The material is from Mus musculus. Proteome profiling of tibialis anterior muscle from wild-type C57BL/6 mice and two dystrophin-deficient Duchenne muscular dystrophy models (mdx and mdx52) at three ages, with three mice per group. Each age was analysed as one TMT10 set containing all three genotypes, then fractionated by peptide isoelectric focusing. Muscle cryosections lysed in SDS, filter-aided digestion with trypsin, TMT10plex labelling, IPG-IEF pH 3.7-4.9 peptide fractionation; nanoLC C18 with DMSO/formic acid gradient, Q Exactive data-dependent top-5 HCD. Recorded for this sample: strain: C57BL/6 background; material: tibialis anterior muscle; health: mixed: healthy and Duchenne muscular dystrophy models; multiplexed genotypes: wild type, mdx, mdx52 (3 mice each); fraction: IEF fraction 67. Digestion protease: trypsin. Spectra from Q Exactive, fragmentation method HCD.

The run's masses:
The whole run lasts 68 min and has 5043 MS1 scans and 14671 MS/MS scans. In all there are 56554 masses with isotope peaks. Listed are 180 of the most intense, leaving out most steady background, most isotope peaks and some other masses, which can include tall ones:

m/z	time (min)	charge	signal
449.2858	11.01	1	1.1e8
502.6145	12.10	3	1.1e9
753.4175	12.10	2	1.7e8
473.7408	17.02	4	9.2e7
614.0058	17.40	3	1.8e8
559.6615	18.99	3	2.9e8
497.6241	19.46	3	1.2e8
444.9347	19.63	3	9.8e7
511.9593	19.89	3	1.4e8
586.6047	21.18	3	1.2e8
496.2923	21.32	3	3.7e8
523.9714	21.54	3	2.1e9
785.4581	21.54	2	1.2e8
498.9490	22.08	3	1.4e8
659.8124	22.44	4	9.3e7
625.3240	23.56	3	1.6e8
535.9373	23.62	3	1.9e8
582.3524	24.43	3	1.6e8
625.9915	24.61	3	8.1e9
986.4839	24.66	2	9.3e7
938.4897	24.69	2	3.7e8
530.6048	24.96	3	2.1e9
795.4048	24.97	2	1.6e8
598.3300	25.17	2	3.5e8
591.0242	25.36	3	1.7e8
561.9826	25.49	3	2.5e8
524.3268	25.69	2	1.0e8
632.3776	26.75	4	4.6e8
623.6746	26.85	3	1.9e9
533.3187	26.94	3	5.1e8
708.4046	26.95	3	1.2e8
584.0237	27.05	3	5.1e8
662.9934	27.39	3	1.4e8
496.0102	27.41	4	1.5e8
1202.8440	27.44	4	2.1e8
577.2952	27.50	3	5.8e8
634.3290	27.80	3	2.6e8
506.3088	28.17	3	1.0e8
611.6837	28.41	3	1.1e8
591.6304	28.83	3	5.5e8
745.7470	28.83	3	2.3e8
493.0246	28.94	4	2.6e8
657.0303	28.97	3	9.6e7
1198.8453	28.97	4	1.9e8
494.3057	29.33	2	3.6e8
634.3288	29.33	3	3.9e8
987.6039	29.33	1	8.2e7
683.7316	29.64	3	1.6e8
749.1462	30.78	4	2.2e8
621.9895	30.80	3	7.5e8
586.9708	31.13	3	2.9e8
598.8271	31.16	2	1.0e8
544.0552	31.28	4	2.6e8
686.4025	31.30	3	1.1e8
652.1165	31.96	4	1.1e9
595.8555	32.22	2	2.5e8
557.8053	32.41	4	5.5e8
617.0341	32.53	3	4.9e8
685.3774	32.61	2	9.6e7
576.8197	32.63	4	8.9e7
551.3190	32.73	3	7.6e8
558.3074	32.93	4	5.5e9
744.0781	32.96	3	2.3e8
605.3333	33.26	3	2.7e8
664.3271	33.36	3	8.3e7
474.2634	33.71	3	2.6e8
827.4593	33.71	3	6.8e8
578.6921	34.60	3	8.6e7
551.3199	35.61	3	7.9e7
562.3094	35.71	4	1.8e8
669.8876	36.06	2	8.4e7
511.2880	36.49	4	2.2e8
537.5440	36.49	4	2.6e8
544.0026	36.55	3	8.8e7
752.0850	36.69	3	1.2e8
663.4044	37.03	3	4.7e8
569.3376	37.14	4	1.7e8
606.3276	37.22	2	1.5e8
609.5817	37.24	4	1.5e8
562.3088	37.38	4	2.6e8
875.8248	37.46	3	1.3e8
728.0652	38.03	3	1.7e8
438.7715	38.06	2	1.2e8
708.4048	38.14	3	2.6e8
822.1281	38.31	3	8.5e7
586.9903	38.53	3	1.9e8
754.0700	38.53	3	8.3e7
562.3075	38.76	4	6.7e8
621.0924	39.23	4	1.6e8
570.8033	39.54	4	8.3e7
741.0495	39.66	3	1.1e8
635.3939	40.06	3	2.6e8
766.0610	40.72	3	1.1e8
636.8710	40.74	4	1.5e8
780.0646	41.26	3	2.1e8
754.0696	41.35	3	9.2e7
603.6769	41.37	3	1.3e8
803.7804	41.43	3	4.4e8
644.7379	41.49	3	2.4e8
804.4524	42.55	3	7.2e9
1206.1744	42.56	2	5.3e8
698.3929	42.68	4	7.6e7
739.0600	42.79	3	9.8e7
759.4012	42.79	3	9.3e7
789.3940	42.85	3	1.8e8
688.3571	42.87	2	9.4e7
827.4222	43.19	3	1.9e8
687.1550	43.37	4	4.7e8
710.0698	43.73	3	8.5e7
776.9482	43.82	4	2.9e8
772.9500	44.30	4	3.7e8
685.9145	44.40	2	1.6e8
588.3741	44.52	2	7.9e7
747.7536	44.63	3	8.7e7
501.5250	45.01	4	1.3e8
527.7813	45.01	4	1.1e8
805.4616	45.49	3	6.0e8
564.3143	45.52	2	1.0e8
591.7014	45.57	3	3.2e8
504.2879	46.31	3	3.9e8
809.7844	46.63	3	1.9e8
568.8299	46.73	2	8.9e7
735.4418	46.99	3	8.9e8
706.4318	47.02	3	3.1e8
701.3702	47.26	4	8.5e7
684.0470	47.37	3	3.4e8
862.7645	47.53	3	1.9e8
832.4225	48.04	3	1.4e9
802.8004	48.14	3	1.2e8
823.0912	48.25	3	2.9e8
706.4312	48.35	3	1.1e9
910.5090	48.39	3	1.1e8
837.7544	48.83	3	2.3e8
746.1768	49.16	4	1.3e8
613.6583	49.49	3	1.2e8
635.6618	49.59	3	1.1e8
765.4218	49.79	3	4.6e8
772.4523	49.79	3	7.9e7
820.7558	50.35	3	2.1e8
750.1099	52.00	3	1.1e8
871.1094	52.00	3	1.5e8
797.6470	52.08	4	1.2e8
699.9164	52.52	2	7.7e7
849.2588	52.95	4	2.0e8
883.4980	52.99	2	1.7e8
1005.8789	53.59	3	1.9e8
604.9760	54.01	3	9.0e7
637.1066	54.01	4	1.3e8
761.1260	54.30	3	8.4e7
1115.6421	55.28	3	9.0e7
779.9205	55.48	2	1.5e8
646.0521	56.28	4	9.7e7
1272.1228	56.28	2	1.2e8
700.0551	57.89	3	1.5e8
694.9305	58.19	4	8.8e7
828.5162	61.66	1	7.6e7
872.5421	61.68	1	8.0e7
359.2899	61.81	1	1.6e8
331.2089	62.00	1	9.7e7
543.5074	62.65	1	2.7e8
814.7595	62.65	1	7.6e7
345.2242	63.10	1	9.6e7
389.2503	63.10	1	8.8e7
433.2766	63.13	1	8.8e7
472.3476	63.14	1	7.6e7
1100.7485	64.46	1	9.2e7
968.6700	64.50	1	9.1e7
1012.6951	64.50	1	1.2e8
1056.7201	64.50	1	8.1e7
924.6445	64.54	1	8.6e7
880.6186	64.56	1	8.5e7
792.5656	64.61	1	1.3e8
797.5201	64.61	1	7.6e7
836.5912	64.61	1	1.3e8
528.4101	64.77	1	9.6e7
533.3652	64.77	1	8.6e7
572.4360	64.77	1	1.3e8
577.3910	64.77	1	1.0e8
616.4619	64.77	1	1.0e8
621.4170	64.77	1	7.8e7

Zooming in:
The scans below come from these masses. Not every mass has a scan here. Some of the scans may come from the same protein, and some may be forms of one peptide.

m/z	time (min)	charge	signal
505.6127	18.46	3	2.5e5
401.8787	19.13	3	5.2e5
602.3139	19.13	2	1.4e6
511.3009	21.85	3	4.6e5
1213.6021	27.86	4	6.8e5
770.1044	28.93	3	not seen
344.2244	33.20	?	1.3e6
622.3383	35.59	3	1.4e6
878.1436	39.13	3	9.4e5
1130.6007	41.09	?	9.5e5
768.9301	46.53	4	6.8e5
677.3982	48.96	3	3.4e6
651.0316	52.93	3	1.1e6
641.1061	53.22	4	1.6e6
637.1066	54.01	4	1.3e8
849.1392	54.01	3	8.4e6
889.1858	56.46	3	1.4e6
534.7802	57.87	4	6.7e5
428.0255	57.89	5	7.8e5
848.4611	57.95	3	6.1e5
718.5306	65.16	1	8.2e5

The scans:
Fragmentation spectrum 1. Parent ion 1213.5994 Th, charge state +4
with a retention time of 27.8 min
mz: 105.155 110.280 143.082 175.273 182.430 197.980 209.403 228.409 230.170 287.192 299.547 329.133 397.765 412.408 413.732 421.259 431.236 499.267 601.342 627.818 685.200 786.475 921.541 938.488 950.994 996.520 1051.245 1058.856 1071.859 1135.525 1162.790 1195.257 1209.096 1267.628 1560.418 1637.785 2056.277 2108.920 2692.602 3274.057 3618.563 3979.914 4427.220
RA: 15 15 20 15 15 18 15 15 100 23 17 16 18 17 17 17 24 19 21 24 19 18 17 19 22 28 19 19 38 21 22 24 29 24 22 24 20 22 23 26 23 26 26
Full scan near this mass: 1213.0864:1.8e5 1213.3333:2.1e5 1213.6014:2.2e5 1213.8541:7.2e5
Rank 1: no reliable match

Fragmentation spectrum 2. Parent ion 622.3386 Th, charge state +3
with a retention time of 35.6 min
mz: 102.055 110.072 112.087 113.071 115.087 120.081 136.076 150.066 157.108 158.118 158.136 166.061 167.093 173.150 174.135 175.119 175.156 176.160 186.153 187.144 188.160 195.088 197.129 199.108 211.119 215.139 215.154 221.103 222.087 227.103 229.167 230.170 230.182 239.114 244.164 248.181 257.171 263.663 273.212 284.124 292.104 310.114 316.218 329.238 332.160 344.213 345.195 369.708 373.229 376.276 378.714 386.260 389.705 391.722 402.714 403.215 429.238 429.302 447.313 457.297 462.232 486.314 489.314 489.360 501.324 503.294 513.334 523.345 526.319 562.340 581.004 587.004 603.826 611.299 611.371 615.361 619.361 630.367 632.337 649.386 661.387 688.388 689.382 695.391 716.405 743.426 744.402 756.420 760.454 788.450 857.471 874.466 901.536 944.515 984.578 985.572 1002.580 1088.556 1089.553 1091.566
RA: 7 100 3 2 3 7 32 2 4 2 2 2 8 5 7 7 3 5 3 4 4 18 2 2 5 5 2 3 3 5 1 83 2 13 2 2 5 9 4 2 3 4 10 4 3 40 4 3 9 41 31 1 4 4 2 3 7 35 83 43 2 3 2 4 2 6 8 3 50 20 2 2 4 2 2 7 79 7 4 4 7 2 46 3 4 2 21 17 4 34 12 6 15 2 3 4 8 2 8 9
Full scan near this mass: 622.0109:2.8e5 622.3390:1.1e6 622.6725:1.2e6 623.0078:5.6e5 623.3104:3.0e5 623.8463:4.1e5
Rank 1: not identified

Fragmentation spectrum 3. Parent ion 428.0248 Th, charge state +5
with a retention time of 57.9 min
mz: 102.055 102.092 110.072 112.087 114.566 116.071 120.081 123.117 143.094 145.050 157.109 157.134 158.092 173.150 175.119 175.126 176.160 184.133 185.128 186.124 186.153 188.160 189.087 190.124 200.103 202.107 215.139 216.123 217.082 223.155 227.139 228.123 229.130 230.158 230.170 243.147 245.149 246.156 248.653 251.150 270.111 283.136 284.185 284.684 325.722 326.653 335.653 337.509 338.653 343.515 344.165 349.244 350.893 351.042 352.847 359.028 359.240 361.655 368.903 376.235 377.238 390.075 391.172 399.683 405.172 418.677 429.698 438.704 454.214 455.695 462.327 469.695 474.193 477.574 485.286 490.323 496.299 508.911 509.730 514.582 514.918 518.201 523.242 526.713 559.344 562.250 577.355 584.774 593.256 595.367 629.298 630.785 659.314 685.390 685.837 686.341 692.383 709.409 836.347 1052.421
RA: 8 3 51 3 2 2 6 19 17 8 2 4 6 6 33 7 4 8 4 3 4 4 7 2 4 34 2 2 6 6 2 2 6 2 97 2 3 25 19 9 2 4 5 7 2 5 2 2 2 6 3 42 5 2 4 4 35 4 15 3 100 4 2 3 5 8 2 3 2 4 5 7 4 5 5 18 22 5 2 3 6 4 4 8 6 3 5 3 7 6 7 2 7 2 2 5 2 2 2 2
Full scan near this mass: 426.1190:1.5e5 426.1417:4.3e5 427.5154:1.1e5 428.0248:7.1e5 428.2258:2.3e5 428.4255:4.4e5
Rank 1: [+229.1629]-FLSELAQLEENVHLAR plus a calcium ion in place of two protons (+37.947 Da), site not determined 90%
From: Myomesin 2 (Myom2, Q14BI5)
Ions assigned: 102.055 E immonium, 110.072 H immonium, 112.087 R-NH3 immonium, 120.081 F immonium, 157.109 y1-H2O, 157.134 int. LA-CO, 158.092 y1-NH3, 175.119 y1, 185.128 int. LA, 189.087 int. SE-CO, 200.103 int. AQ, 217.082 int. SE, 223.155 int. HL-CO, 229.130 y2-NH3, 230.170 tag ion, 246.156 y2, 248.653 y4 2+, 251.150 int. HL, 349.244 a1, 359.240 y3, 377.238 b1, 429.698 y7-H2O 2+, 438.704 y7 2+, 462.327 a2, 477.574 y12 3+, 490.323 b2, 496.299 y4, 559.344 b3-H2O, 577.355 b3, 595.367 y5, 659.314 y11 2+, 692.383 y6-NH3, 709.409 y6

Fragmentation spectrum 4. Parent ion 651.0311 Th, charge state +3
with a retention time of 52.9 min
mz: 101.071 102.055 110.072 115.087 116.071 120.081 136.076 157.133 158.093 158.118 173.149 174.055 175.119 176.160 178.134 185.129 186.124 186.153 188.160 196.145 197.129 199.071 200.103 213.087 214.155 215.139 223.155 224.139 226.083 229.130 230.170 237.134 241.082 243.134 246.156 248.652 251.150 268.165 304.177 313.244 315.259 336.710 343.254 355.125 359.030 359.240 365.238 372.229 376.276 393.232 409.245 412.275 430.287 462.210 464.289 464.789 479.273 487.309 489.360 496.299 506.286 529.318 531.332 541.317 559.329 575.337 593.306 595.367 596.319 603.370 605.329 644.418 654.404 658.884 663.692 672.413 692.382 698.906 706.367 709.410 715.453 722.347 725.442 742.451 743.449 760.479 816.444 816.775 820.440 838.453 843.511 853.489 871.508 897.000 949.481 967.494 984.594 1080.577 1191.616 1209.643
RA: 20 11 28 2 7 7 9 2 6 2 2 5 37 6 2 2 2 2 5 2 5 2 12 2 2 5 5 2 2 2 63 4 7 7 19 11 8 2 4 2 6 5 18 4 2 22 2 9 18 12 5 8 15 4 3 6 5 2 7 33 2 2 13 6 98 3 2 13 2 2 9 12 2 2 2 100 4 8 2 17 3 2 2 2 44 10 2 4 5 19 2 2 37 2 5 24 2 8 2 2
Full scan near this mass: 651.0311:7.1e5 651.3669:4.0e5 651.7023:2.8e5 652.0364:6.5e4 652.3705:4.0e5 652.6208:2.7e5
Against scan 3, this peptide measures about 185.02 Da lighter. The peaks in common include scan 3's y1, y2, y3, y4, y4 2+, y5 and y6.
Rank 1: [+229.1629]-LSELAQLEENVHLAR 99%
From: Myomesin 2 (Myom2, Q14BI5)
Ions assigned: 101.071 Q immonium, 102.055 E immonium, 110.072 H immonium, 157.133 int. LA-CO, 158.093 y1-NH3, 175.119 y1, 185.129 int. LA, 200.103 int. AQ, 215.139 int. EL-CO, 223.155 int. HL-CO, 229.130 y2-NH3, 230.170 tag ion, 237.134 int. VH, 243.134 int. EL, 246.156 y2, 248.652 y4 2+, 251.150 int. HL, 315.259 a1, 343.254 b1, 359.240 y3, 412.275 b2-H2O, 430.287 b2, 479.273 y4-NH3, 496.299 y4, 531.332 a3, 541.317 b3-H2O, 559.329 b3, 595.367 y5, 644.418 a4, 654.404 b4-H2O, 672.413 b4, 692.382 y6-NH3, 709.410 y6, 715.453 a5, 725.442 b5-H2O, 743.449 b5, 820.440 y7-H2O, 838.453 y7, 843.511 a6, 853.489 b6-H2O, 871.508 b6, 949.481 y8-H2O, 967.494 y8, 984.594 b7, 1080.577 y9, 1191.616 y10-NH3

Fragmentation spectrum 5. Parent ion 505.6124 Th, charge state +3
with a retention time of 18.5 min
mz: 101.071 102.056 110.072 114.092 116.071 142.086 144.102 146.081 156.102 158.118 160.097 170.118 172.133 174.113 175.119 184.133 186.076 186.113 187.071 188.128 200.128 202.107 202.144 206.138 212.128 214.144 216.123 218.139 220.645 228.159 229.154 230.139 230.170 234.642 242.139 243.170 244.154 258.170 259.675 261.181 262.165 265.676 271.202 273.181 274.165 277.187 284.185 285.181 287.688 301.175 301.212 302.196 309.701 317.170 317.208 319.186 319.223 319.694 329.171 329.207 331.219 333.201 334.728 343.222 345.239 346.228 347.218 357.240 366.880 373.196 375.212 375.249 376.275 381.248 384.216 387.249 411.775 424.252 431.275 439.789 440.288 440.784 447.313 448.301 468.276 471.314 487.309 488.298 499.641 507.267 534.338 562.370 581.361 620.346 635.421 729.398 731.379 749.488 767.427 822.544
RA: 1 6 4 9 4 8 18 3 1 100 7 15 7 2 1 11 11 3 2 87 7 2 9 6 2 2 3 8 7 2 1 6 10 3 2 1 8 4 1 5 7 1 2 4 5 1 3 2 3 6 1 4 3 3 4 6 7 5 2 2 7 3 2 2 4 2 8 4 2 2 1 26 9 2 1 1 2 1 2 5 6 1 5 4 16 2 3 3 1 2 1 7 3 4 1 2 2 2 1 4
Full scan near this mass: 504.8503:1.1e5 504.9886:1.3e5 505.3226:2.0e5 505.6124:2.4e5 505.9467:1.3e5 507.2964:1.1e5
Rank 1: [+229.1629]-THLGEQDEK[+229.1629] 90%
From: Zinc finger protein 691 (Znf691, Q3TDE8)
Ions assigned: 101.071 Q immonium, 102.056 E immonium, 110.072 H immonium, 230.170 tag ion, 234.642 b2 2+, 244.154 y2-H2O 2+, 319.694 b4 2+, 331.219 b1, 375.212 b5-H2O 2+, 376.275 y1, 384.216 b5 2+, 468.276 b2, 487.309 y2-H2O, 581.361 b3, 620.346 y3, 731.379 y4-NH3, 767.427 b5

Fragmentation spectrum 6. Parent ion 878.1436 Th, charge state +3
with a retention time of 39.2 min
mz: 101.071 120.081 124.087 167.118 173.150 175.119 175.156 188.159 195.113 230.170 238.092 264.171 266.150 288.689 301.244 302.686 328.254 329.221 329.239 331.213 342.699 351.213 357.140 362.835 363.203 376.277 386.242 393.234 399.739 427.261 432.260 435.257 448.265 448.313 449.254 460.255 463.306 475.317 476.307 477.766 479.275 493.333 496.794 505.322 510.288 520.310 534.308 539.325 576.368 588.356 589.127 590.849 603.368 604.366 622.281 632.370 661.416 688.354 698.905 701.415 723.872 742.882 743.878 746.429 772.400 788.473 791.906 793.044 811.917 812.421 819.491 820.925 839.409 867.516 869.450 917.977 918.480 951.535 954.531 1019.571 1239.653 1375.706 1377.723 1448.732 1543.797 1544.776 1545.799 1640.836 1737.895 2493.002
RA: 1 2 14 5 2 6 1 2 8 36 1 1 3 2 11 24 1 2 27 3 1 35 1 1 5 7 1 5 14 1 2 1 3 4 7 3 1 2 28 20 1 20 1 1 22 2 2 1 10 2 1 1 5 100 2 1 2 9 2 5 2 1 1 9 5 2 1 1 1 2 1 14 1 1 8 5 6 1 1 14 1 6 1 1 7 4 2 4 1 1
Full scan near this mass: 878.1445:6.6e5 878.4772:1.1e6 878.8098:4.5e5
Rank 1: [+229.1629]-VFQPPPPPPAPSGDGATEK[+229.1629]ER 99%
From: Neurabin-2 (Ppp1r9b, Q6R891)
Ions assigned: 101.071 Q immonium, 120.081 F immonium, 167.118 int. PP-CO, 175.119 y1, 195.113 int. PP, 230.170 tag ion, 266.150 int. PPA, 301.244 a1, 329.239 b1, 331.213 y3 2+, 357.140 int. PSGD, 363.203 int. PPPA, 448.313 a2, 460.255 int. PPPPA, 476.307 b2, 510.288 y7 2+, 576.368 a3, 588.356 int. TEK[+229.1629], 604.366 b3, 661.416 y3, 688.354 y11 2+, 701.415 b4, 723.872 y12 2+, 772.400 y13 2+, 811.917 y14-H2O 2+, 812.421 y14-H2O 2+ M+1, 820.925 y14 2+, 869.450 y15 2+, 917.977 y16 2+, 918.480 y16 2+ M+1, 1019.571 y7, 1375.706 y11, 1543.797 y13, 1640.836 y14, 1737.895 y15

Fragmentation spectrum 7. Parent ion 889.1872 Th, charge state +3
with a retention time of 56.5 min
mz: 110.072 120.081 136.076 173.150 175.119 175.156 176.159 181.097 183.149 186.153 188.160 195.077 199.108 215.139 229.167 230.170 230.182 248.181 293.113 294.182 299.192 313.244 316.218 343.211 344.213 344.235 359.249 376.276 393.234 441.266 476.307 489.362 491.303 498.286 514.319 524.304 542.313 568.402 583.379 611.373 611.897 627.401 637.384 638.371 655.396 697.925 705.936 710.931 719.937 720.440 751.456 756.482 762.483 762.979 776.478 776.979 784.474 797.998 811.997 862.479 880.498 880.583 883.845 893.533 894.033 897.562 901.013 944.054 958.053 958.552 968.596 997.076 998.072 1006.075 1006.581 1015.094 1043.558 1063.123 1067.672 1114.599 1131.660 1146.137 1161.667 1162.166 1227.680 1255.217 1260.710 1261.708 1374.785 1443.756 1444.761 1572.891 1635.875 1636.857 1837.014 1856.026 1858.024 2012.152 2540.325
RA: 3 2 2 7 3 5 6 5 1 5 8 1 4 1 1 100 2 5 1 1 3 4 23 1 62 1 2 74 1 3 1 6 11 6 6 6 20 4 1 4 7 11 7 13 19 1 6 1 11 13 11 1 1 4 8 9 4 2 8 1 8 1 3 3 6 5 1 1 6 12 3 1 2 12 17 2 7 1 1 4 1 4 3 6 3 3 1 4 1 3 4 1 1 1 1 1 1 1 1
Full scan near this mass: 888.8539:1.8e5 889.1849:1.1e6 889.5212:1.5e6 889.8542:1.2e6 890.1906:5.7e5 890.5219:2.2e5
Rank 1: [+229.1629]-NPTIPLK[+229.1629]SELAYEIFDK[+229.1629] 99%
From: Myomesin 2 (Myom2, Q14BI5)
Ions assigned: 120.081 F immonium, 136.076 Y immonium, 181.097 int. PT-H2O, 199.108 int. PT, 215.139 int. TI, 230.170 tag ion, 293.113 int. YE, 316.218 a1, 344.213 b1, 359.249 y1-NH3, 376.276 y1, 441.266 b2, 491.303 y2, 514.319 a3, 524.304 b3-H2O, 542.313 b3, 568.402 int. PLK[+229.1629], 611.897 b7 2+, 627.401 a4, 637.384 b4-H2O, 638.371 y3, 655.396 b4, 710.931 b9-H2O 2+, 719.937 b9 2+, 720.440 b9 2+ M+1, 751.456 y4, 776.478 b10 2+, 776.979 b10 2+ M+1, 784.474 int. PLK[+229.1629]SE, 811.997 b11 2+, 862.479 y5-H2O, 880.498 y5, 893.533 b12 2+, 894.033 b12 2+ M+1, 897.562 int. PLK[+229.1629]SEL, 901.013 y11 2+, 958.053 b13 2+, 958.552 b13 2+ M+1, 997.076 y13-H2O 2+, 1006.075 y13 2+, 1006.581 y13 2+ M+1, 1043.558 y6, 1114.599 y7, 1161.667 y16 2+, 1162.166 y16 2+ M+1, 1227.680 y8, 1443.756 y10, 1444.761 y10 M+1

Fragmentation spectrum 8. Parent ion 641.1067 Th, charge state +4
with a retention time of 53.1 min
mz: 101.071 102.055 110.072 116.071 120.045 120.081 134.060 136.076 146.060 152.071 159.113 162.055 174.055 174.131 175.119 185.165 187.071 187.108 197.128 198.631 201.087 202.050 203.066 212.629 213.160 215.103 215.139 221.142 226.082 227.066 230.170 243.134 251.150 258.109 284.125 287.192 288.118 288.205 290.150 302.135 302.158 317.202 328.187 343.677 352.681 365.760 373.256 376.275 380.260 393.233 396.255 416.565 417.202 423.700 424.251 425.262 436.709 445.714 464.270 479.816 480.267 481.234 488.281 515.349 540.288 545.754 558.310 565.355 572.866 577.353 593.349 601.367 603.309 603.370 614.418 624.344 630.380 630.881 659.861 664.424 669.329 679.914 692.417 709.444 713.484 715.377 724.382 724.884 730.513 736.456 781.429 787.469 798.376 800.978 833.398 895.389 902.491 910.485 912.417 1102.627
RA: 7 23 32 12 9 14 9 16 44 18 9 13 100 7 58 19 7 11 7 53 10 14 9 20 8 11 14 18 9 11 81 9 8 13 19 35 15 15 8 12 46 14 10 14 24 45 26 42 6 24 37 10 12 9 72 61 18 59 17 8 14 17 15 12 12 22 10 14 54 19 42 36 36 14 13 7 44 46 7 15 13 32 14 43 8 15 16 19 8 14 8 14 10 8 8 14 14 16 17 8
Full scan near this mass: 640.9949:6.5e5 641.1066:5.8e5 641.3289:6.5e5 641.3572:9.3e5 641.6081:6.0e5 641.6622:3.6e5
Rank 1: unassigned

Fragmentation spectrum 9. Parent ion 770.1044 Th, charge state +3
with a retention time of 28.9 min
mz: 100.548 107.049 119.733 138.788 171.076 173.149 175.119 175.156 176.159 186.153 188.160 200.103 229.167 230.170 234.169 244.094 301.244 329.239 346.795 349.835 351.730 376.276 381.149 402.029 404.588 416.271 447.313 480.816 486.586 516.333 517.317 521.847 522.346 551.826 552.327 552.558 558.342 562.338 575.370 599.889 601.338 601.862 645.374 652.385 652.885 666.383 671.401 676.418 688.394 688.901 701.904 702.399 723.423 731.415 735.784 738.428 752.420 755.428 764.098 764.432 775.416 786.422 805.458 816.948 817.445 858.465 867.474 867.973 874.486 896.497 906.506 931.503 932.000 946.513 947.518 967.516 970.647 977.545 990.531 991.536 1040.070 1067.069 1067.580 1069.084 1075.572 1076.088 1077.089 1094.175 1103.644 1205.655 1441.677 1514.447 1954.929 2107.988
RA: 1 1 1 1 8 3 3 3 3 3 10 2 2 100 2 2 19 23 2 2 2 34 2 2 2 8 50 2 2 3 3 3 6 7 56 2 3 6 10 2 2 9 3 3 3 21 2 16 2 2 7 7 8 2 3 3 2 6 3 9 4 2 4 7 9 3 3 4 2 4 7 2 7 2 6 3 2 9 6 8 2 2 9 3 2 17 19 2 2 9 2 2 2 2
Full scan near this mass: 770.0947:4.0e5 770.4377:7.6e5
Rank 1: [+229.1629]-VSTGGK[+229.1629]DVEATETQAK[+229.1629] 99%
From: Transforming growth factor-beta receptor-associated protein 1 (Tgfbrap1, Q3UR70)
Ions assigned: 200.103 int. QA, 230.170 tag ion, 301.244 a1, 329.239 b1, 376.276 y1, 416.271 b2, 447.313 y2, 517.317 b3, 552.327 b7 2+, 558.342 y3-NH3, 575.370 y3, 601.862 b8 2+, 666.383 b9 2+, 676.418 y4, 701.904 b10 2+, 752.420 b11 2+, 764.098 parent-H2O 3+, 764.432 parent-NH3 3+, 805.458 y5, 816.948 b12 2+, 817.445 b12 2+ M+1, 858.465 b13-H2O 2+, 867.474 b13 2+, 867.973 b13 2+ M+1, 896.497 y13 2+, 906.506 y6, 931.503 b14 2+, 977.545 y7, 990.531 y15 2+, 1103.644 b7, 1205.655 y9

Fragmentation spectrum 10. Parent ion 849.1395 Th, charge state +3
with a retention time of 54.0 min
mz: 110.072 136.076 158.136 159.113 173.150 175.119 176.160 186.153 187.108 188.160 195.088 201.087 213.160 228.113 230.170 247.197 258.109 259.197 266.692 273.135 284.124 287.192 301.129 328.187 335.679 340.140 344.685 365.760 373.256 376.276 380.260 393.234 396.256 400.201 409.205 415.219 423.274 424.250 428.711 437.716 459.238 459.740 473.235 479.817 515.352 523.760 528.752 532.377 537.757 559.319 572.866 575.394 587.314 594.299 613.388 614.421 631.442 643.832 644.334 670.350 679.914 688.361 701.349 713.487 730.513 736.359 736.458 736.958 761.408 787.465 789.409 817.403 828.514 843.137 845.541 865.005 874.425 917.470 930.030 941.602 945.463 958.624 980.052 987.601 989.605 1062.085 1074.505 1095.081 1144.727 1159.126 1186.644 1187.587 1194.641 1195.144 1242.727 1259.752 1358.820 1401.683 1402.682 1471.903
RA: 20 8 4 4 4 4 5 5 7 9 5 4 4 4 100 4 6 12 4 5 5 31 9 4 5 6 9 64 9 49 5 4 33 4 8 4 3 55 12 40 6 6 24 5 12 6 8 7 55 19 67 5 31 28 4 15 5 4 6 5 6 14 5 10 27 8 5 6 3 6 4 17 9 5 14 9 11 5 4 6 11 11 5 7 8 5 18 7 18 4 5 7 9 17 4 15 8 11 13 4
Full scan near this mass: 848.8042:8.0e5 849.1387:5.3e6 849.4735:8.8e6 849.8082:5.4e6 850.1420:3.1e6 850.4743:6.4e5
Rank 1: [+229.1629]-GHYTEGAELVDSVLDVVRK[+229.1629] 99%
From: Tubulin beta-4B chain (Tubb4b, P68372) (or a close relative)
Ions assigned: 110.072 H immonium, 136.076 Y immonium, 159.113 int. SV-CO, 187.108 int. SV, 201.087 int. AE, 213.160 int. LV, 230.170 tag ion, 258.109 int. EGA, 259.197 a1, 266.692 y2 2+, 273.135 int. HY-CO, 287.192 b1, 301.129 int. HY, 328.187 int. LVD, 335.679 b4-H2O 2+, 344.685 b4 2+, 365.760 y4 2+, 376.276 y1, 396.256 a2, 400.201 b5-H2O 2+, 409.205 b5 2+, 415.219 int. LVDS, 423.274 y5 2+, 424.250 b2, 428.711 b6-H2O 2+, 437.716 b6 2+, 473.235 b7 2+, 479.817 y6 2+, 515.352 y2-NH3, 528.752 b8-H2O 2+, 532.377 y2, 537.757 b8 2+, 559.319 a3, 572.866 y8 2+, 587.314 b3, 594.299 b9 2+, 614.421 y3-NH3, 631.442 y3, 643.832 b10 2+, 670.350 b4-H2O, 679.914 y10 2+, 688.361 b4, 701.349 b11 2+, 713.487 y4-NH3, 730.513 y4, 736.458 y11 2+, 736.958 y11 2+ M+1, 789.409 a5, 817.403 b5, 828.514 y5-NH3, 843.137 parent-H2O 3+, 845.541 y5, 865.005 y14 2+, 874.425 b6, 917.470 a7, 941.602 y6-NH3, 945.463 b7, 958.624 y6, 980.052 y16 2+, 1074.505 b8, 1144.727 y8, 1187.587 b9, 1242.727 y9-NH3, 1259.752 y9, 1358.820 y10, 1401.683 b11, 1402.682 b11 M+1, 1471.903 y11

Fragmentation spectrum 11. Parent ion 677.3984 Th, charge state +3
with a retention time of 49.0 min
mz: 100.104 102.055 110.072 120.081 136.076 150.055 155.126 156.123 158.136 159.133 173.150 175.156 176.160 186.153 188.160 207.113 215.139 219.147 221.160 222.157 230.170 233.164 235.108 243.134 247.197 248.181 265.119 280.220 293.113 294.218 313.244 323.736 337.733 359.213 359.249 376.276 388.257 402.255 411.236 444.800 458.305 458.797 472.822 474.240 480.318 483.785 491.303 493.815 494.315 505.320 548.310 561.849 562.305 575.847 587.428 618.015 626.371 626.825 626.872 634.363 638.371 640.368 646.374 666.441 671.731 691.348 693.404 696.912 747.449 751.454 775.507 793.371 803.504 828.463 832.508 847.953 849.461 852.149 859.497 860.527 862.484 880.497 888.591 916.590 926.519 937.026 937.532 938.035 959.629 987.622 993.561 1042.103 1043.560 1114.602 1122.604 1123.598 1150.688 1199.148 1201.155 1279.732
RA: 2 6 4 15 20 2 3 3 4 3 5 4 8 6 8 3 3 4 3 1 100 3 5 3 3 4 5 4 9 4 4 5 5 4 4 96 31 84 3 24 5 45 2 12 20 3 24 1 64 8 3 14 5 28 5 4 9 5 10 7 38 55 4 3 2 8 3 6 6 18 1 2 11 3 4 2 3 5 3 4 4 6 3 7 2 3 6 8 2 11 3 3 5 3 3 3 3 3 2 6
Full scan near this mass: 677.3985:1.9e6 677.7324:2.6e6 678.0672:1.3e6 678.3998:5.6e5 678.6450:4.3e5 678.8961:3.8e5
Compared with scan 7, the neutral mass is about 635.37 Da lighter. The peaks in common include scan 7's y1, y2, y3, y4, y5, y6 and y7. Moved by the same mass, divided by the ion's charge: that scan's b7 2+ to 294.218 (b1 2+ here), b9 2+ to 402.255 (b3 2+ here), b10 2+ to 458.797 (b4 2+ here), b11 2+ to 494.315 (b5 2+ here), b12 2+ to 575.847 (b6 2+ here).
Rank 1: [+229.1629]-K[+229.1629]SELAYEIFDK[+229.1629] 99%
From: Myomesin 2 (Myom2, Q14BI5)
Ions assigned: 102.055 E immonium, 120.081 F immonium, 136.076 Y immonium, 207.113 int. AY-CO, 215.139 int. EL-CO, 230.170 tag ion, 235.108 int. AY, 243.134 int. EL, 265.119 int. YE-CO, 293.113 int. YE, 294.218 b1 2+, 337.733 b2 2+, 359.249 y1-NH3, 376.276 y1, 402.255 b3 2+, 458.797 b4 2+, 491.303 y2, 494.315 b5 2+, 575.847 b6 2+, 587.428 b1, 638.371 y3, 640.368 b7 2+, 696.912 b8 2+, 751.454 y4, 775.507 a3, 803.504 b3, 862.484 y5-H2O, 880.497 y5, 888.591 a4, 916.590 b4, 959.629 a5, 987.622 b5, 1043.560 y6, 1114.602 y7, 1150.688 b6, 1279.732 b7

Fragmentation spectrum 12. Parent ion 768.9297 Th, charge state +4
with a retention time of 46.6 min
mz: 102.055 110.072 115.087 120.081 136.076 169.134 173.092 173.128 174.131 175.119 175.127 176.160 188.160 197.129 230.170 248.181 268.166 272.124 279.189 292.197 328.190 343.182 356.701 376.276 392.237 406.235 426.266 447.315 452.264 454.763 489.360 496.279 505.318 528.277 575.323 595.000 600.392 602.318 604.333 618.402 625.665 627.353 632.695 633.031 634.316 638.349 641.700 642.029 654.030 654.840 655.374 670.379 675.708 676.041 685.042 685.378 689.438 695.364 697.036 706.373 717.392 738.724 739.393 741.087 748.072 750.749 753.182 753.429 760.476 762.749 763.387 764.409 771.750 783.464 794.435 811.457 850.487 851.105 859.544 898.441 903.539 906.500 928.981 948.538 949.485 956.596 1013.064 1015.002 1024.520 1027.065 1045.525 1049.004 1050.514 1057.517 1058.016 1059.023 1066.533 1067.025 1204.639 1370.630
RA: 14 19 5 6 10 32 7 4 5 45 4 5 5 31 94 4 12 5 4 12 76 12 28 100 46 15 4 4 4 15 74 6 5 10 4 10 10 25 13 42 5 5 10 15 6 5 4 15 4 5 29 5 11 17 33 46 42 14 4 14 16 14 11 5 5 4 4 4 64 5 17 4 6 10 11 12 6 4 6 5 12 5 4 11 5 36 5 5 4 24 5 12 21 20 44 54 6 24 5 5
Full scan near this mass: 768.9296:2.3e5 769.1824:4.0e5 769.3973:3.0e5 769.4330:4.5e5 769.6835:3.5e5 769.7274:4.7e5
Rank 1: [+229.1629]-GRPDGVPM[+15.9949]PDK[+229.1629]YSLEPVAAELK[+229.1629] 95%
From: Phosphoglycerate kinase 1 (Pgk1, P09411)
Ions assigned: 102.055 E immonium, 136.076 Y immonium, 169.134 int. VP-CO, 197.129 int. VP, 230.170 tag ion, 268.166 int. PVA, 272.124 int. DGV, 328.190 b4 2+, 356.701 b5 2+, 376.276 y1, 406.235 b6 2+, 426.266 b2-NH3, 454.763 b7 2+, 489.360 y2, 528.277 b8 2+, 600.392 y3-H2O, 618.402 y3, 625.665 b13 3+, 634.316 b10 2+, 638.349 b4-NH3, 655.374 b4, 689.438 y4, 695.364 b5-NH3, 706.373 b15 3+, 738.724 b16 3+, 760.476 y5, 771.750 b17 3+, 783.464 a6, 794.435 b6-NH3, 811.457 b6, 859.544 y6, 903.539 y12 2+, 928.981 b13-H2O 2+, 956.596 y7

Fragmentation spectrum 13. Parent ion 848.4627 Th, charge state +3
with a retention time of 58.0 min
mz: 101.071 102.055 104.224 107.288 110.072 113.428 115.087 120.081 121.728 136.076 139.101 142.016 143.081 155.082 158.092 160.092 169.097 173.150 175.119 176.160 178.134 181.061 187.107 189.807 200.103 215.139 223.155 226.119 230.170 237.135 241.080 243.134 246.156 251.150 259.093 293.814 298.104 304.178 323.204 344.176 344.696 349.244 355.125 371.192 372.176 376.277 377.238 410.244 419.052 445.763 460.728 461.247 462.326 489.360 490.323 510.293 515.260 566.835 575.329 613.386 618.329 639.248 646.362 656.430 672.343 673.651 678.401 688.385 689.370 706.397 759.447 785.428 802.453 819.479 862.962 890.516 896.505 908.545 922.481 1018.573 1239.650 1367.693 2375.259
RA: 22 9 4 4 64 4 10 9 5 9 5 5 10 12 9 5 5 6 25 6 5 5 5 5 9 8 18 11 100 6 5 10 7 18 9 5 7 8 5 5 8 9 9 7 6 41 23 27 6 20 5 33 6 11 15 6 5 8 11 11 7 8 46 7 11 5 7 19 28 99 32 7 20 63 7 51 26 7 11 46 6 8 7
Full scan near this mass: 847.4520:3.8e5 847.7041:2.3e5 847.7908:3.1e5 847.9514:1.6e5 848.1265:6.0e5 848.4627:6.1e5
Rank 1: [+229.1629]-FLSELAQLEENVHLARSQ[+0.9840]AR picked at isotope +2 90%
From: Myomesin 2 (Myom2, Q14BI5)
Ions assigned: 101.071 Q immonium, 102.055 E immonium, 110.072 H immonium, 120.081 F immonium, 158.092 y1-NH3, 175.119 y1, 200.103 int. AQ, 215.139 int. EL-CO, 223.155 int. HL-CO, 230.170 tag ion, 237.135 int. VH, 241.080 int. EE-H2O, 243.134 int. EL, 246.156 y2, 251.150 int. HL, 259.093 int. EE, 349.244 a1, 371.192 int. QLE, 372.176 int. LEE, 377.238 b1, 462.326 a2, 490.323 b2, 618.329 y5, 672.343 y6-NH3, 678.401 a4, 688.385 b4-H2O, 689.370 y6, 706.397 b4, 785.428 y7-NH3, 802.453 y7, 819.479 b5, 890.516 b6, 922.481 y8-NH3, 1018.573 b7

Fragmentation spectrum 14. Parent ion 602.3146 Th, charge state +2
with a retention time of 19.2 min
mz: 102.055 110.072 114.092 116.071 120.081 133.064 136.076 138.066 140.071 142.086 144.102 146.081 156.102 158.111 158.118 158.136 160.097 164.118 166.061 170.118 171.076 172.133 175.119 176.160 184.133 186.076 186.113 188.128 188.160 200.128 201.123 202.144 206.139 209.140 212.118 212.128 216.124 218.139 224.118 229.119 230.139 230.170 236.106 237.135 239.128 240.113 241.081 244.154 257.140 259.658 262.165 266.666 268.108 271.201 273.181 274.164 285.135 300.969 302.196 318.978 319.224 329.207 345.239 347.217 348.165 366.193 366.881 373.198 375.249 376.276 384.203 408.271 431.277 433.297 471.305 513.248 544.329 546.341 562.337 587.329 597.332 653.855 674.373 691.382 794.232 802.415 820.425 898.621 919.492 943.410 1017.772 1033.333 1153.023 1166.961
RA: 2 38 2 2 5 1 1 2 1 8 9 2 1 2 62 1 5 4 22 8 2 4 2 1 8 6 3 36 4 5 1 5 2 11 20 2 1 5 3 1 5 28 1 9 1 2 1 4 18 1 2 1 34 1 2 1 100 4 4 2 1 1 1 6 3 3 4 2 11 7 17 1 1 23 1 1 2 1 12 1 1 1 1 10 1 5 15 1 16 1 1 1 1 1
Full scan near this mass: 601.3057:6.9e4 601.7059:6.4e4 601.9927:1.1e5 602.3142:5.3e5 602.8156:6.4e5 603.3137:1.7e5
Rank 1: FHVEEEGK[+229.1629] 99%
From: Phosphoglycerate kinase 1 (Pgk1, P09411) (or a close relative)
Ions assigned: 102.055 E immonium, 110.072 H immonium, 120.081 F immonium, 201.123 int. VE-CO, 209.140 int. HV-CO, 229.119 int. VE, 230.170 tag ion, 237.135 int. HV, 257.140 a2, 285.135 b2, 366.193 b3-H2O, 376.276 y1, 384.203 b3, 433.297 y2, 513.248 b4, 544.329 y3-H2O, 562.337 y3, 691.382 y4, 802.415 y5-H2O, 820.425 y5, 919.492 y6

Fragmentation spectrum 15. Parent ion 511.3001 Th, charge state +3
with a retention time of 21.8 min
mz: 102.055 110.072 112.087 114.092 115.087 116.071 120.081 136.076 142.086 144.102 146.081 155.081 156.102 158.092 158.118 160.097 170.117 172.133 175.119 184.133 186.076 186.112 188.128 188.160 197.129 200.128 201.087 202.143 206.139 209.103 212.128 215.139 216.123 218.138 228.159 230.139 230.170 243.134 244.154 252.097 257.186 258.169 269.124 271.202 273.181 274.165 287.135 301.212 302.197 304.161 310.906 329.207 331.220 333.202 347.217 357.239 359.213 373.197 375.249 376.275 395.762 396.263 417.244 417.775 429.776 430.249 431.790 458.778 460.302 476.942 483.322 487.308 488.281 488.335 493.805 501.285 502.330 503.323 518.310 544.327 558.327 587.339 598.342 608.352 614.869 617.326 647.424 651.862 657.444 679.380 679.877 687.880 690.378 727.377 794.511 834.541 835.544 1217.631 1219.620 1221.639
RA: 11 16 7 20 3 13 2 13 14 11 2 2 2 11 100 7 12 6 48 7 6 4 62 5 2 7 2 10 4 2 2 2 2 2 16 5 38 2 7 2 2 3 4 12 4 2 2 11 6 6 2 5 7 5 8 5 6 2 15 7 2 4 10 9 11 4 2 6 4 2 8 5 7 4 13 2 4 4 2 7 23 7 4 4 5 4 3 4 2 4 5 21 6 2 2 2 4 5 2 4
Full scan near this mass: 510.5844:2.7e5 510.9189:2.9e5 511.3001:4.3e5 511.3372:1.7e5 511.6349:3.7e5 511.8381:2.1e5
Rank 1: [+229.1629]-EAAK[+229.1629]QELER 99%
From: Intersectin-2 (Itsn2, Q9Z0R6)
Ions assigned: 102.055 E immonium, 112.087 R-NH3 immonium, 158.092 y1-NH3, 175.119 y1, 230.170 tag ion, 287.135 y2-NH3, 304.161 y2, 331.220 a1, 359.213 b1, 417.244 y3, 429.776 b4 2+, 430.249 b2, 493.805 b5 2+, 501.285 b3, 558.327 b6 2+, 587.339 y8 2+, 614.869 b7 2+, 679.380 b8 2+, 679.877 b8 2+ M+1

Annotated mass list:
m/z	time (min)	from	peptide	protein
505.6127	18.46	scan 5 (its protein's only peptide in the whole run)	[+229.1629]-THLGEQDEK[+229.1629]	Znf691 (rests on one peptide)
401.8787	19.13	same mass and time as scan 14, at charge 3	FHVEEEGK[+229.1629]	Pgk1 (or a close relative)
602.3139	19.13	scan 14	FHVEEEGK[+229.1629]	Pgk1 (or a close relative)
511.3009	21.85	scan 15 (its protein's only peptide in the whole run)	[+229.1629]-EAAK[+229.1629]QELER	Itsn2 (rests on one peptide)
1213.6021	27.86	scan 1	not assigned	-
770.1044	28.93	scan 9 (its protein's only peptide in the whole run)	[+229.1629]-VSTGGK[+229.1629]DVEATETQAK[+229.1629]	Tgfbrap1 (rests on one peptide)
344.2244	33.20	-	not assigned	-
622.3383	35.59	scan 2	not assigned	-
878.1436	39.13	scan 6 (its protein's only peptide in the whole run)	[+229.1629]-VFQPPPPPPAPSGDGATEK[+229.1629]ER	Ppp1r9b (rests on one peptide)
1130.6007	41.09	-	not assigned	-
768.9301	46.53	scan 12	[+229.1629]-GRPDGVPM[+15.9949]PDK[+229.1629]YSLEPVAAELK[+229.1629]	Pgk1
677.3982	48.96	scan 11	[+229.1629]-K[+229.1629]SELAYEIFDK[+229.1629]	Myom2
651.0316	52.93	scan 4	[+229.1629]-LSELAQLEENVHLAR	Myom2
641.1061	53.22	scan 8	not assigned	-
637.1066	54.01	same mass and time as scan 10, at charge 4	[+229.1629]-GHYTEGAELVDSVLDVVRK[+229.1629]	Tubb4b (or a close relative)
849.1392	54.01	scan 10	[+229.1629]-GHYTEGAELVDSVLDVVRK[+229.1629]	Tubb4b (or a close relative)
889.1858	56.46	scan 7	[+229.1629]-NPTIPLK[+229.1629]SELAYEIFDK[+229.1629]	Myom2
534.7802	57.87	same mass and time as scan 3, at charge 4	[+229.1629]-FLSELAQLEENVHLAR + a calcium ion in place of two protons (+37.947 Da) (site open)	Myom2
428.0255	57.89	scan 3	[+229.1629]-FLSELAQLEENVHLAR, carrying a calcium ion in place of two protons (+37.947 Da) at an undetermined site	Myom2
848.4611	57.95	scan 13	[+229.1629]-FLSELAQLEENVHLARSQ[+0.9840]AR picked at isotope +2	Myom2
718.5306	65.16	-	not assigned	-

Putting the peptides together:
- Scans 3, 4, 7, 11 and 13: 5 peptides of Myomesin 2 (Myom2, Q14BI5). These scans cover residues 104-123 and 1013-1029 of its 1463 residues.
- Scans 12 and 14: 2 peptides of Phosphoglycerate kinase 1 (Pgk1, P09411). These scans cover residues 65-86 and 124-131 of its 417 residues. 1 of the peptides could also come from a close relative.